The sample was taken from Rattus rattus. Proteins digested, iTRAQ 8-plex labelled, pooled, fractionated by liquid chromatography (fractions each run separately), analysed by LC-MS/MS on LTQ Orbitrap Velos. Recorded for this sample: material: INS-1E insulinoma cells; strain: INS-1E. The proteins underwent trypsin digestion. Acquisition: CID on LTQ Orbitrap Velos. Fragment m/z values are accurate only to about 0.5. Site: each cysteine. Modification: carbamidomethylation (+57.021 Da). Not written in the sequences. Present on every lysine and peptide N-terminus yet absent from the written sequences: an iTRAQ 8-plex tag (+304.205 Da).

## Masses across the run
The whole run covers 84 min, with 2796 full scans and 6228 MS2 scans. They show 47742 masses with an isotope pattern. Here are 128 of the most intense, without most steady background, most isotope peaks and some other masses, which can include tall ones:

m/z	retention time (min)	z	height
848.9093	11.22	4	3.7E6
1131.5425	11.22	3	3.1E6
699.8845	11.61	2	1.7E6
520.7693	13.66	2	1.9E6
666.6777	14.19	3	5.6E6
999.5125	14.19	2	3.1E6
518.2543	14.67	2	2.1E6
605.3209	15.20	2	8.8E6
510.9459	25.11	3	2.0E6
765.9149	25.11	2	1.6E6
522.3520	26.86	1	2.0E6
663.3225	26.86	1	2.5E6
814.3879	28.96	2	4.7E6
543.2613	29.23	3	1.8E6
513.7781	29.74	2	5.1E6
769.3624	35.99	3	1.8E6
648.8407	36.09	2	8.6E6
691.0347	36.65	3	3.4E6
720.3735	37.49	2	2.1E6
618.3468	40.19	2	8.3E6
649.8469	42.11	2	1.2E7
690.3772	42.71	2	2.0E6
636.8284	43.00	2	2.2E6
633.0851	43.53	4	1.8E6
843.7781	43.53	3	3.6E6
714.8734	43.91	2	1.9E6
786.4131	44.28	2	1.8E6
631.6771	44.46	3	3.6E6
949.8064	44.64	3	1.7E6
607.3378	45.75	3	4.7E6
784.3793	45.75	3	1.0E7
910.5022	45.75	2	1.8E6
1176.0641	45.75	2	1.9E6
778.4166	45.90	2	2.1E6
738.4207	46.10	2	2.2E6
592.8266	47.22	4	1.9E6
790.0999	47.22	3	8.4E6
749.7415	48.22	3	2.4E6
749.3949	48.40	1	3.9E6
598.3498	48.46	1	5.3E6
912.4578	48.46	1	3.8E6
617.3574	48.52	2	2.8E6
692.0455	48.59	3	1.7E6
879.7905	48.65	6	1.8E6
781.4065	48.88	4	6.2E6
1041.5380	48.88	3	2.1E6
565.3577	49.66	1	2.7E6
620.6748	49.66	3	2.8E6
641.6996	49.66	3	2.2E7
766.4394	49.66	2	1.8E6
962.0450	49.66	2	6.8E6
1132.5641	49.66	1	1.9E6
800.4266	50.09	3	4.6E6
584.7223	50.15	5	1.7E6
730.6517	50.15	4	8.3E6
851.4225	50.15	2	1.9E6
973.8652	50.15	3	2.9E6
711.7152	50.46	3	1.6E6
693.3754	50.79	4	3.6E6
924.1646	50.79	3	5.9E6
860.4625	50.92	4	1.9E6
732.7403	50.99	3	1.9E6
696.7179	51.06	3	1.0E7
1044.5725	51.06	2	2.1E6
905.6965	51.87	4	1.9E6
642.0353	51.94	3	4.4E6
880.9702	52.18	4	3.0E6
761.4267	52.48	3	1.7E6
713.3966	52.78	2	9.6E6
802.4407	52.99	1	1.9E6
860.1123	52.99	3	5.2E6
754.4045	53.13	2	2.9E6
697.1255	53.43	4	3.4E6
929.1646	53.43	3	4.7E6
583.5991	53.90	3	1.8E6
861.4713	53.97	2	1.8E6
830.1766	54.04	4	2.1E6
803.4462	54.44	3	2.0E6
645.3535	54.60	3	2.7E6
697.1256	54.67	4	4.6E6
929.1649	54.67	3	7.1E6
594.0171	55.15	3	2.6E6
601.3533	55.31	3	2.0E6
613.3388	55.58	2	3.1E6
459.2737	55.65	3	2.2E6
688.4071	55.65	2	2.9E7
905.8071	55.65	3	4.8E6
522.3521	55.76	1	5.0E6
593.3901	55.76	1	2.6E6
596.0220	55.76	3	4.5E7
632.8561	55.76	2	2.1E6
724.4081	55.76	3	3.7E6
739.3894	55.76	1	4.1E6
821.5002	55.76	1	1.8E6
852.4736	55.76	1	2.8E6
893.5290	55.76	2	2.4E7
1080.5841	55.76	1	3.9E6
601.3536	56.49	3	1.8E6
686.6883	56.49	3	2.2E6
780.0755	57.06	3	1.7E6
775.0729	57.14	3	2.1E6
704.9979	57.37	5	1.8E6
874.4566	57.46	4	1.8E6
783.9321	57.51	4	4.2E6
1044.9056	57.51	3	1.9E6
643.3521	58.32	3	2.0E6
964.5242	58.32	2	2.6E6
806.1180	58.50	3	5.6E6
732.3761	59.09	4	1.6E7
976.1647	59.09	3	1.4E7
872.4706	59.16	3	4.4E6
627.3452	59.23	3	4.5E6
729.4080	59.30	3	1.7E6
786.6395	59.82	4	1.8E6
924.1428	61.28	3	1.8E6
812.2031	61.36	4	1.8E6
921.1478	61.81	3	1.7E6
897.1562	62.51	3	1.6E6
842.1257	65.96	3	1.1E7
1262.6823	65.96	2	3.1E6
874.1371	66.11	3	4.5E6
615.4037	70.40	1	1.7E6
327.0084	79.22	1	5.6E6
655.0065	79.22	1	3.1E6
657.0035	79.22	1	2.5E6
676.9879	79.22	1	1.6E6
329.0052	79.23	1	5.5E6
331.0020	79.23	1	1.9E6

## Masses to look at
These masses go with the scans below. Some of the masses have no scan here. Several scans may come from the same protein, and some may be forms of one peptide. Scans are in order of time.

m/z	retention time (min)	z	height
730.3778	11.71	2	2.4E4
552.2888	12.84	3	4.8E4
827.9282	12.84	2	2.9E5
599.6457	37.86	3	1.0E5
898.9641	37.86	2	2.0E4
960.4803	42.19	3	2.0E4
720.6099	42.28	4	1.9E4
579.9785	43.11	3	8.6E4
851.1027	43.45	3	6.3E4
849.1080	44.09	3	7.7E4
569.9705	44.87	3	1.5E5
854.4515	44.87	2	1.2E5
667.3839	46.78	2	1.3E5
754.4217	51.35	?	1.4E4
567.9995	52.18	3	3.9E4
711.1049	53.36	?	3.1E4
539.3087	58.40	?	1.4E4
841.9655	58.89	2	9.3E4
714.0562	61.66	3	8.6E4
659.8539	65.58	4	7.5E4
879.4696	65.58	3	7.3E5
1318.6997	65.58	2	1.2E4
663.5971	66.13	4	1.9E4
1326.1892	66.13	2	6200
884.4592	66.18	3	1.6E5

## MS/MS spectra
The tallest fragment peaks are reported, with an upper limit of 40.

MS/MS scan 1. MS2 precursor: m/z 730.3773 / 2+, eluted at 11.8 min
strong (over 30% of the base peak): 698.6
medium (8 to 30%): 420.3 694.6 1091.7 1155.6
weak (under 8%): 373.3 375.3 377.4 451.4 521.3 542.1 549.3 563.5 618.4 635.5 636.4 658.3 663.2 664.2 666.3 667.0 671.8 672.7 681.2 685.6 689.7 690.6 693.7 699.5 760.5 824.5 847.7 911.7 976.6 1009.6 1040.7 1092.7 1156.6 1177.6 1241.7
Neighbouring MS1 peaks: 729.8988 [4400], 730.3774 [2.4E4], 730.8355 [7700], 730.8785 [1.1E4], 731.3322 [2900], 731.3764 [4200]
Fragment annotation: 451.4 -> y1 +K; 824.5 -> y4 +PM[Oxidation]E; 911.7 -> y5 +S; 1040.7 -> y6 +E; 420.3 -> b1 +D; 549.3 -> b2 +E; 636.4 -> b3 +S; 1009.6 -> b6 +PM[Oxidation]E; 618.4 -> b3-H2O; 521.3 -> a2
Possible identities:
* DESPM[Oxidation]EK: 0.55

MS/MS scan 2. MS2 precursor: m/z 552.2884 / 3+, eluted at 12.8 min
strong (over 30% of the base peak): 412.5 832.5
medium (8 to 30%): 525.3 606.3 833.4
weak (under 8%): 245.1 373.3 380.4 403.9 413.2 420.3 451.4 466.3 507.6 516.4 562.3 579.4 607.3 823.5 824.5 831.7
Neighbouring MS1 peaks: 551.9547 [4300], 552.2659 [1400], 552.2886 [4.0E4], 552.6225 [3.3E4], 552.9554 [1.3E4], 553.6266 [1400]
Fragment annotation: 451.4 -> y1 +K; 579.4 -> y2 +Q; 823.5 -> y4 +PM[Oxidation]; 412.5 -> y4(2+); 525.3 -> y6(2+) +PE; 420.3 -> b1 +D; 606.3 -> b3 +GE; 832.5 -> b5 +PE; 516.4 -> y6-H2O(2+); 607.3 -> b3+i; 824.5 -> y4+i; 833.4 -> b5+i
Possible identities:
* DGEPEPM[Oxidation]QK: 0.99

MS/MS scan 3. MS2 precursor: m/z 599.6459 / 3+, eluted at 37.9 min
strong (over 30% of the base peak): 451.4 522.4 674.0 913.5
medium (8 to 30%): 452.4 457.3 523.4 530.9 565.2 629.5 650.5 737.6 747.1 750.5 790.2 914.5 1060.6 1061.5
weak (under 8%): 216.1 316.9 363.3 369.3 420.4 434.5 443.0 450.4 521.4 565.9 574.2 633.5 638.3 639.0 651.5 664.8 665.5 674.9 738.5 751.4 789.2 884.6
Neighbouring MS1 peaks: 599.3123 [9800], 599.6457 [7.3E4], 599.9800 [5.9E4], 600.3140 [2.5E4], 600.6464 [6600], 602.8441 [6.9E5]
Fragment annotation: 451.4 -> y1 +K; 522.4 -> y2 +A; 650.5 -> y3 +Q; 737.6 -> y4 +S; 369.3 -> y4(2+); 884.6 -> y5 +F; 443.0 -> y5(2+); 639.0 -> y8(2+) +NDY; 420.4 -> b1 +D; 521.4 -> b2 +T; 750.5 -> b4 +ND; 913.5 -> b5 +Y; 457.3 -> b5(2+); 1060.6 -> b6 +F; 530.9 -> b6(2+); 638.3 -> b8(2+) +SQ; 674.0 -> b9(2+) +A; 633.5 -> y3-NH3; 565.2 -> b7-H2O(2+); 629.5 -> b8-H2O(2+); 664.8 -> b9-H2O(2+); 452.4 -> y1+i; 523.4 -> y2+i; 651.5 -> y3+i; 738.5 -> y4+i; 751.4 -> b4+i; 914.5 -> b5+i; 1061.5 -> b6+i
Possible identities:
* DTNDYFSQAK: 0.99

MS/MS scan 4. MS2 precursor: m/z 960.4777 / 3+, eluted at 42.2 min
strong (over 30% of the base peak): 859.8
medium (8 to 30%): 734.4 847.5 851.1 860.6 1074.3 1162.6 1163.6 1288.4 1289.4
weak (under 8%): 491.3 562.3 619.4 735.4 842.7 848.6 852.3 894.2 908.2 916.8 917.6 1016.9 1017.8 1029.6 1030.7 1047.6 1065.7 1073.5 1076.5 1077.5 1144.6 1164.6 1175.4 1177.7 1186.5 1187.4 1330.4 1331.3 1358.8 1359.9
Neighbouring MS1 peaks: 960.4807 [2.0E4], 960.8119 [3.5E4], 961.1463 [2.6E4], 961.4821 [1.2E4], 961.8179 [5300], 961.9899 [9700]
Fragment annotation: 562.3 -> y5; 859.8 -> y15(2+); 1073.5 -> y19(2+); 491.3 -> b2 +GE; 619.4 -> b3 +Q; 734.4 -> b4 +D; 847.5 -> b5 +L; 1047.6 -> b7 +IS; 1162.6 -> b8 +N[Deamidated]; 894.2 -> b14(2+); 1076.5 -> y9-NH3; 1029.6 -> b7-H2O; 1144.6 -> b8-H2O; 735.4 -> b4+i; 848.6 -> b5+i; 1077.5 -> y9-NH3+i; 1163.6 -> b8+i
Possible identities:
* GEQDLISN[Deamidated]GQQVLVCNQEGSSRR: 0.85

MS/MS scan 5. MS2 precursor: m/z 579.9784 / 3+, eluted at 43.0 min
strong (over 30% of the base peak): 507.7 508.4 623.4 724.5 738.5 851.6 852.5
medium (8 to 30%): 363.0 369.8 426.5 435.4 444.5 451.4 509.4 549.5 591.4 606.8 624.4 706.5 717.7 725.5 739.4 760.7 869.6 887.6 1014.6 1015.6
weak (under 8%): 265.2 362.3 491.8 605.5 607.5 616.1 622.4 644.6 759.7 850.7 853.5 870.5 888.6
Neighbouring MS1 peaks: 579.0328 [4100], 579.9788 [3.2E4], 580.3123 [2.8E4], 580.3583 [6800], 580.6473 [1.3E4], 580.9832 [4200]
Fragment annotation: 451.4 -> y1 +K; 508.4 -> y2 +G; 623.4 -> y3 +N[Deamidated]; 724.5 -> y4 +T; 363.0 -> y4(2+); 887.6 -> y5 +Y; 444.5 -> y5(2+); 362.3 -> b1 +G; 591.4 -> b3 +DN; 738.5 -> b4 +F; 369.8 -> b4(2+); 851.6 -> b5 +L; 426.5 -> b5(2+); 1014.6 -> b6 +Y; 507.7 -> b6(2+); 616.1 -> b8(2+) +TN[Deamidated]; 644.6 -> b9(2+) +G; 605.5 -> y3-H2O; 706.5 -> y4-H2O; 869.6 -> y5-H2O; 435.4 -> y5-H2O(2+); 491.8 -> y6-H2O(2+); 622.4 -> y8-H2O(2+); 549.5 -> b7-H2O(2+); 606.8 -> b8-H2O(2+); 509.4 -> y2+i; 624.4 -> y3+i; 725.5 -> y4+i; 739.4 -> b4+i; 852.5 -> b5+i; 888.6 -> y5+i; 1015.6 -> b6+i
Possible identities:
* GDNFLYTN[Deamidated]GK: 0.98

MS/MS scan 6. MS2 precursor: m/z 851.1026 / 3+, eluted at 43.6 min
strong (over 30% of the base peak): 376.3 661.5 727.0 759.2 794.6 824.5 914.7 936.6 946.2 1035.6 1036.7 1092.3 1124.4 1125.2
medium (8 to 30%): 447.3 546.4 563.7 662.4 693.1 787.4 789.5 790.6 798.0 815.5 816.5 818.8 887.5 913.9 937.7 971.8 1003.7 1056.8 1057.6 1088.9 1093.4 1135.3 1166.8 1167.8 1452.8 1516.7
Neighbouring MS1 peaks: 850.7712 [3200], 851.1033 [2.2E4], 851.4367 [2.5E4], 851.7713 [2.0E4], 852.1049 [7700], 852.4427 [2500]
Fragment annotation: 794.6 -> y5; 1516.7 -> y11; 759.2 -> y11(2+); 946.2 -> y15(2+); 1003.7 -> y16(2+) +D; 1088.9 -> y18(2+) +AV; 376.3 -> b1 +A; 447.3 -> b2 +A; 546.4 -> b3 +V; 661.5 -> b4 +D; 789.5 -> b6 +AG; 936.6 -> b7 +F; 1035.6 -> b8 +V; 662.4 -> b4+i; 937.7 -> b7+i; 1036.7 -> b8+i
Possible identities:
* AAVDAGFVPNDM[Oxidation]QVGQTGK with a sodium ion in place of a proton (+21.982 Da) (unlocalised): 0.35
* AAVDAGFVP[Oxidation]NDMQVGQTGK with a sodium ion in place of a proton (+21.982 Da); the site is not settled: 0.05
Same sequence; the site is what is uncertain.

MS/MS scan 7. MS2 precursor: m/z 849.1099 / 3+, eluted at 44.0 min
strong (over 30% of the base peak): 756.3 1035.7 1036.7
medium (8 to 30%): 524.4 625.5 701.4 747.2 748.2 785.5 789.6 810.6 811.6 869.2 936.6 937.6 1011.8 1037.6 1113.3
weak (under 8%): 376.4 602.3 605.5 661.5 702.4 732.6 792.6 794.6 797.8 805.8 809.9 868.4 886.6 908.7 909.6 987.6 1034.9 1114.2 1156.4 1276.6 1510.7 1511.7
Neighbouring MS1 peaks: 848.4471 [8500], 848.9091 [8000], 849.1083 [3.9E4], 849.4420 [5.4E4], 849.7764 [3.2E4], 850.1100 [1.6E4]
Fragment annotation: 794.6 -> y5; 1510.7 -> y11; 756.3 -> y11(2+); 805.8 -> y12(2+) +V; 376.4 -> b1 +A; 661.5 -> b4 +AVD; 732.6 -> b5 +A; 789.6 -> b6 +G; 936.6 -> b7 +F; 1035.7 -> b8 +V; 747.2 -> y11-H2O(2+); 908.7 -> a7; 937.6 -> b7+i; 1036.7 -> b8+i; 1511.7 -> y11+i
Possible identities:
* AAVDAGFVPNDM[Dioxidation]QVGQTGK: 0.25

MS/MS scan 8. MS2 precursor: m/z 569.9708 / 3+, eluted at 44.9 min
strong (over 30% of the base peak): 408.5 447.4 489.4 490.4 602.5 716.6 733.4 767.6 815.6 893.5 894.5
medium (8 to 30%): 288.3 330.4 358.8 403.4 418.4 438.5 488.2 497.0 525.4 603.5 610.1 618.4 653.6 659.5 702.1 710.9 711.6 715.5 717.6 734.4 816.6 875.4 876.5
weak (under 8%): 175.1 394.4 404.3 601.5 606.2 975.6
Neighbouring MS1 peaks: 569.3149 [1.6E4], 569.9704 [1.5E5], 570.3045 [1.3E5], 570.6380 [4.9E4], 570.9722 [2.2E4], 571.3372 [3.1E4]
Fragment annotation: 175.1 -> y1 +R; 288.3 -> y2 +I; 403.4 -> y3 +D; 490.4 -> y4 +S; 618.4 -> y5 +Q; 733.4 -> y6 +D; 893.5 -> y7 +C; 447.4 -> y7(2+); 497.0 -> y8(2+) +V; 525.4 -> y9(2+) +G; 418.4 -> b1 +I; 489.4 -> b2 +A; 602.5 -> b3 +L; 659.5 -> b4 +G; 330.4 -> b4(2+); 716.6 -> b5 +G; 815.6 -> b6 +V; 408.5 -> b6(2+); 975.6 -> b7 +C; 610.1 -> b9(2+) +DQ; 653.6 -> b10(2+) +S; 710.9 -> b11(2+) +D; 767.6 -> b12(2+) +I; 875.4 -> y7-H2O; 438.5 -> y7-H2O(2+); 702.1 -> b11-H2O(2+); 603.5 -> b3+i; 717.6 -> b5+i; 734.4 -> y6+i; 816.6 -> b6+i; 894.5 -> y7+i
Possible identities:
* IALGGVCDQSDIR: 0.99

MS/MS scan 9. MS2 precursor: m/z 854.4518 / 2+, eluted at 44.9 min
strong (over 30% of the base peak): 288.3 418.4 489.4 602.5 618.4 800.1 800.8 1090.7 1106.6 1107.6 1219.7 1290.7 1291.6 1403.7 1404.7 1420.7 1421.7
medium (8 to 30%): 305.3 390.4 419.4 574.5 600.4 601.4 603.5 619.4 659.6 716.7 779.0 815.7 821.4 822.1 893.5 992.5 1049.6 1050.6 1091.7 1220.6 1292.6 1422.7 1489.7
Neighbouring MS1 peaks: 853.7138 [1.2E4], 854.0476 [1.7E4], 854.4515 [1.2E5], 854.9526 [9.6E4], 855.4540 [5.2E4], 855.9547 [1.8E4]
Same neutral mass as scan 8, at another charge and at about the same time. The peaks in common include scan 8's b2, b3, b4, b5, b6, y2, y5 and y7.
Fragment annotation: 288.3 -> y2 +IR; 618.4 -> y5 +QSD; 893.5 -> y7 +CD; 992.5 -> y8 +V; 1049.6 -> y9 +G; 1106.6 -> y10 +G; 1219.7 -> y11 +L; 1290.7 -> y12 +A; 418.4 -> b1 +I; 489.4 -> b2 +A; 602.5 -> b3 +L; 659.6 -> b4 +G; 716.7 -> b5 +G; 815.7 -> b6 +V; 1090.7 -> b8 +CD; 1420.7 -> b11 +QSD; 600.4 -> y5-H2O; 601.4 -> y5-NH3; 390.4 -> a1; 574.5 -> a3; 419.4 -> b1+i; 603.5 -> b3+i; 619.4 -> y5+i; 1050.6 -> y9+i; 1091.7 -> b8+i; 1107.6 -> y10+i; 1220.6 -> y11+i; 1291.6 -> y12+i; 1421.7 -> b11+i
Possible identities:
* IALGGVCDQSDIR: 0.99

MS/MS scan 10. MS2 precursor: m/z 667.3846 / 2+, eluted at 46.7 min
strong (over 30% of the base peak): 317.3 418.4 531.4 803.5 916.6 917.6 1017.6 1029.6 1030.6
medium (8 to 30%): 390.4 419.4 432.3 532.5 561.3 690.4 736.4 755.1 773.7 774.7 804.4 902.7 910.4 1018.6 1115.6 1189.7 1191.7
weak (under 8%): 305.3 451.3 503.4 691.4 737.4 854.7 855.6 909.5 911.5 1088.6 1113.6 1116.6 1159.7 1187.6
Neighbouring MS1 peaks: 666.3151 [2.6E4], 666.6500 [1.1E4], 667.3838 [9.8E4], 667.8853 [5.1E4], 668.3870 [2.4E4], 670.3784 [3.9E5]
Fragment annotation: 317.3 -> y3 +AAR; 432.3 -> y4 +D; 561.3 -> y5 +E; 690.4 -> y6 +E; 803.5 -> y7 +L; 916.6 -> y8 +L; 418.4 -> b1 +L; 531.4 -> b2 +L; 773.7 -> b4 +LE; 902.7 -> b5 +E; 1017.6 -> b6 +D; 1088.6 -> b7 +A; 1159.7 -> b8 +A; 390.4 -> a1; 503.4 -> a2; 419.4 -> b1+i; 532.5 -> b2+i; 691.4 -> y6+i; 774.7 -> b4+i; 804.4 -> y7+i; 917.6 -> y8+i; 1018.6 -> b6+i
Possible identities:
* LLLEEDAAR: 0.99

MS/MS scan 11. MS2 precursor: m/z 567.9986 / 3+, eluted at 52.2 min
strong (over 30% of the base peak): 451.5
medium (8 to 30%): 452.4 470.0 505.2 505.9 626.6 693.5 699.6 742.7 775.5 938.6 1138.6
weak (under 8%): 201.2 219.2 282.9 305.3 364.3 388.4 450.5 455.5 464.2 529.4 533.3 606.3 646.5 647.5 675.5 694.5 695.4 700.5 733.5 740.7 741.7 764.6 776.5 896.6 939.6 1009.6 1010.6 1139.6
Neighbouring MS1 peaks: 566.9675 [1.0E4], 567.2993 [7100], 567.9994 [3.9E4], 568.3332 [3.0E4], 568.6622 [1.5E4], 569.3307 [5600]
Fragment annotation: 451.5 -> y1 +K; 282.9 -> y2(2+) +L; 693.5 -> y3 +E; 764.6 -> y4 +A; 464.2 -> y5(2+) +Y; 533.3 -> b2 +DI; 646.5 -> b3 +I; 775.5 -> b4 +E; 388.4 -> b4(2+); 938.6 -> b5 +Y; 470.0 -> b5(2+); 1009.6 -> b6 +A; 505.2 -> b6(2+); 1138.6 -> b7 +E; 626.6 -> b8(2+) +L; 675.5 -> y3-H2O; 452.4 -> y1+i; 647.5 -> b3+i; 694.5 -> y3+i; 776.5 -> b4+i; 939.6 -> b5+i; 1010.6 -> b6+i; 1139.6 -> b7+i
Possible identities:
* DIIEYAELK: 0.99

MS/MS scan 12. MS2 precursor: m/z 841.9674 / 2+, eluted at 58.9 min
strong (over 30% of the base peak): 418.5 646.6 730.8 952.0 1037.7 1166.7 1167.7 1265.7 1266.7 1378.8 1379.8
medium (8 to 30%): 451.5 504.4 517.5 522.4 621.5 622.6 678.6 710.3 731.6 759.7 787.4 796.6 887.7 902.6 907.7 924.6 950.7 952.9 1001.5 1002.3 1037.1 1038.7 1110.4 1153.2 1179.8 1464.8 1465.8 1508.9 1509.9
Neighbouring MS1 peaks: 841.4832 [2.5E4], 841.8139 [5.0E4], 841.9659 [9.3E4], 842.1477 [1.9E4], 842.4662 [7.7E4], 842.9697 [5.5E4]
Fragment annotation: 504.4 -> y4; 796.6 -> y6 +YE; 924.6 -> y7 +Q; 1037.7 -> y8 +I; 1166.7 -> y9 +E; 1265.7 -> y10 +V; 418.5 -> b1 +L; 517.5 -> b2 +V; 646.6 -> b3 +E; 759.7 -> b4 +I; 887.7 -> b5 +Q; 1179.8 -> b7 +YE; 1508.9 -> b10 +LTD; 907.7 -> y7-NH3; 1038.7 -> y8+i; 1167.7 -> y9+i; 1266.7 -> y10+i; 1509.9 -> b10+i
Possible identities:
* LVEIQYELTDR: 0.99

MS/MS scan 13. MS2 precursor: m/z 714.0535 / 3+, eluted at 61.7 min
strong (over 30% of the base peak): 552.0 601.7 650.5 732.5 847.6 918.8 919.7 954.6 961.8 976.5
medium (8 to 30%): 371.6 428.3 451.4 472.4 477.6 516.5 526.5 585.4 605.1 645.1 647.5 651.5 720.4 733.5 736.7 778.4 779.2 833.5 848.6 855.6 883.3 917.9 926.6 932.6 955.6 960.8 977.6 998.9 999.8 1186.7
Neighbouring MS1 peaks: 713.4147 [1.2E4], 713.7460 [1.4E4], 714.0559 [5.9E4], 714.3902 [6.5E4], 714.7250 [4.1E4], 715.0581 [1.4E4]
Fragment annotation: 472.4 -> y4; 585.4 -> y5 +I; 732.5 -> y6 +F; 847.6 -> y7 +D; 976.5 -> y8 +E; 1186.7 -> y10 +PI; 883.3 -> y15(2+); 855.6 -> b5; 428.3 -> b5(2+); 954.6 -> b6 +V; 526.5 -> b7(2+) +P; 647.5 -> b9(2+) +IE; 778.4 -> b11(2+) +DF; 926.6 -> a6; 733.5 -> y6+i; 848.6 -> y7+i; 955.6 -> b6+i; 977.6 -> y8+i
Possible identities:
* ASQELVPIEDFITPVR and a sodium ion in place of a proton (+21.982 Da), position not fixed by the fragments: 0.90

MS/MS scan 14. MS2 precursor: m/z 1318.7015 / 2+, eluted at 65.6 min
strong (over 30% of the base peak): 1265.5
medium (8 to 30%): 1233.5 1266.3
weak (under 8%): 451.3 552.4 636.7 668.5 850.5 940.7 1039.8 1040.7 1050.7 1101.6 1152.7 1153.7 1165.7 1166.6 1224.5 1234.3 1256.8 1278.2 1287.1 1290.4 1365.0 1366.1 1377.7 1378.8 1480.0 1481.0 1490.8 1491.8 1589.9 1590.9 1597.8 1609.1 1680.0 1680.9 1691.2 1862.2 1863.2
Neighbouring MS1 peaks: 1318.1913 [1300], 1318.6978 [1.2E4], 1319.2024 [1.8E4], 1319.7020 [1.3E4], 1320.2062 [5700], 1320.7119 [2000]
Fragment annotation: 451.3 -> y1 +K; 552.4 -> y2 +T; 940.7 -> y6; 1039.8 -> y7 +V; 1152.7 -> y8 +I; 1265.5 -> y9 +I; 1365.0 -> y10 +V; 1597.8 -> b11; 1590.9 -> y12-H2O; 1040.7 -> y7+i; 1366.1 -> y10+i
Possible identities:
* EM[Dioxidation]SCIAEDVIIVTSSLTK: 0.85

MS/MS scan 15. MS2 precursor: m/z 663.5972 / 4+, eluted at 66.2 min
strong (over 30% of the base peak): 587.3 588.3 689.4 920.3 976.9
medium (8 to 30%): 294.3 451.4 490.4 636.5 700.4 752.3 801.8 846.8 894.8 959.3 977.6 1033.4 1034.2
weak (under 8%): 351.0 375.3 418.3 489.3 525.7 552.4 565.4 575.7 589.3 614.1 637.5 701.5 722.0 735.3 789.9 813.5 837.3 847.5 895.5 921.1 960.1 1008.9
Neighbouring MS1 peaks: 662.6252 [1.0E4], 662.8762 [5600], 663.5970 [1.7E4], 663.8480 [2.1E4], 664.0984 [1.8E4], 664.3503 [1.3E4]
Fragment annotation: 375.3 -> y3 +EAR; 490.4 -> y4 +D; 587.3 -> y5 +P; 294.3 -> y5(2+); 700.4 -> y6 +I; 813.5 -> y7 +L; 752.3 -> y12(2+); 801.8 -> y13(2+) +V; 894.8 -> y15(2+) +DA; 959.3 -> y16(2+) +E; 1008.9 -> y17(2+) +V; 418.3 -> b1 +L; 489.3 -> b2 +A; 636.5 -> b3 +M[Oxidation]; 735.3 -> b4 +V; 789.9 -> b11(2+); 846.8 -> b12(2+) +L; 920.3 -> b13(2+) +F; 976.9 -> b14(2+) +L; 1033.4 -> b15(2+) +I; 588.3 -> y5+i; 637.5 -> b3+i; 701.5 -> y6+i
Possible identities:
* LAM[Oxidation]VEDAVEYHLFLIPDEAR: 0.99

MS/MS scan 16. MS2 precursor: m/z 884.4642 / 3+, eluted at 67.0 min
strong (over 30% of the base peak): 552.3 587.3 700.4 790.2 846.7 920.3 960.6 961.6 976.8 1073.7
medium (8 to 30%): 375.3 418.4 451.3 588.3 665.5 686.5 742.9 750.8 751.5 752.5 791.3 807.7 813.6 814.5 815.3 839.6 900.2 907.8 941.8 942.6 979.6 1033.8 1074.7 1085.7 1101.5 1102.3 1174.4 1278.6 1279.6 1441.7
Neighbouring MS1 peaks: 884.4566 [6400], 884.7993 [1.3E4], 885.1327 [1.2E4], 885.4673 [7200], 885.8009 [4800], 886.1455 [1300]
Same neutral mass as scan 15, in a different charge state. Recurring here: scan 15's b11(2+), b12(2+), b13(2+), b14(2+), y3, y5, y6 and y7.
Fragment annotation: 375.3 -> y3 +EAR; 587.3 -> y5 +PD; 700.4 -> y6 +I; 813.6 -> y7 +L; 960.6 -> y8 +F; 1073.7 -> y9 +L; 418.4 -> b1 +L; 979.6 -> b6; 1278.6 -> b9 +AVE; 1441.7 -> b10 +Y; 790.2 -> b11(2+) +H; 846.7 -> b12(2+) +L; 920.3 -> b13(2+) +F; 976.8 -> b14(2+) +L; 588.3 -> y5+i; 961.6 -> y8+i; 1074.7 -> y9+i
Possible identities:
* LAM[Oxidation]VEDAVEYHLFLIPDEAR: 0.90

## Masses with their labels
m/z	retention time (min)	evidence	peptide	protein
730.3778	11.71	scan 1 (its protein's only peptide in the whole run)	DESPM[Oxidation]EK (uncertain)	Gpat3, if the peptide is right (rests on one peptide)
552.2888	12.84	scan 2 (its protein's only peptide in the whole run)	DGEPEPM[Oxidation]QK	Rbbp5 (rests on one peptide)
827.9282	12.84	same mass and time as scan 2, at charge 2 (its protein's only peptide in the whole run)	DGEPEPM[Oxidation]QK	Rbbp5 (rests on one peptide)
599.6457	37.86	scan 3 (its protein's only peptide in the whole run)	DTNDYFSQAK	Thada (rests on one peptide)
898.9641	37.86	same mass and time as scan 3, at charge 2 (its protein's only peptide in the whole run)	DTNDYFSQAK	Thada (rests on one peptide)
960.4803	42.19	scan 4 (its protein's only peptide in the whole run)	GEQDLISN[Deamidated]GQQVLVCNQEGSSRR	Naxd (rests on one peptide)
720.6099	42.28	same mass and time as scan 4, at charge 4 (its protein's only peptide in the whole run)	GEQDLISN[Deamidated]GQQVLVCNQEGSSRR	Naxd (rests on one peptide)
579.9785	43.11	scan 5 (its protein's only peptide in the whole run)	GDNFLYTN[Deamidated]GK	Wdr1 (rests on one peptide)
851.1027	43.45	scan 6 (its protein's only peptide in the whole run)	AAVDAGFVPNDM[Oxidation]QVGQTGK with a sodium ion in place of a proton (+21.982 Da) (unlocalised) (only a guess)	Etfa, if the peptide is right (rests on one peptide)
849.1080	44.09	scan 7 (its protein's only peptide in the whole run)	AAVDAGFVPNDM[Dioxidation]QVGQTGK (only a guess)	Etfa, if the peptide is right (rests on one peptide)
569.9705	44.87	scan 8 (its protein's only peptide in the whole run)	IALGGVCDQSDIR	Lonp2 (rests on one peptide)
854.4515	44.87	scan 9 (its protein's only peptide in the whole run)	IALGGVCDQSDIR	Lonp2 (rests on one peptide)
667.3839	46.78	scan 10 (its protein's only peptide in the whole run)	LLLEEDAAR	Inpp4a (rests on one peptide)
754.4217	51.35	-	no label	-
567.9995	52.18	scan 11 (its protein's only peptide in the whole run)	DIIEYAELK	Cyfip2 (rests on one peptide)
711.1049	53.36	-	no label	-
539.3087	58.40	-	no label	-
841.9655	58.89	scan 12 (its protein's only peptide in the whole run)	LVEIQYELTDR	Git2 (rests on one peptide)
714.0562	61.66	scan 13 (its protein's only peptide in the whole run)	ASQELVPIEDFITPVR and a sodium ion in place of a proton (+21.982 Da), position not fixed by the fragments	Mrpl40 (rests on one peptide)
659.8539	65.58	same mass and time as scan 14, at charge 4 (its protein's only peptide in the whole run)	EM[Dioxidation]SCIAEDVIIVTSSLTK	Copg1 (rests on one peptide)
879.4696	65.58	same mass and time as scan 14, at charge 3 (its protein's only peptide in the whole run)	EM[Dioxidation]SCIAEDVIIVTSSLTK	Copg1 (rests on one peptide)
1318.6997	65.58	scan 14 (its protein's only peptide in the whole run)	EM[Dioxidation]SCIAEDVIIVTSSLTK	Copg1 (rests on one peptide)
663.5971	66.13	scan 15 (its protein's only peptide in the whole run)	LAM[Oxidation]VEDAVEYHLFLIPDEAR	Ecd (rests on one peptide)
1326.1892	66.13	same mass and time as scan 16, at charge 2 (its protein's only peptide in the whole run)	LAM[Oxidation]VEDAVEYHLFLIPDEAR	Ecd (rests on one peptide)
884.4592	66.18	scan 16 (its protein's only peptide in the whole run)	LAM[Oxidation]VEDAVEYHLFLIPDEAR	Ecd (rests on one peptide)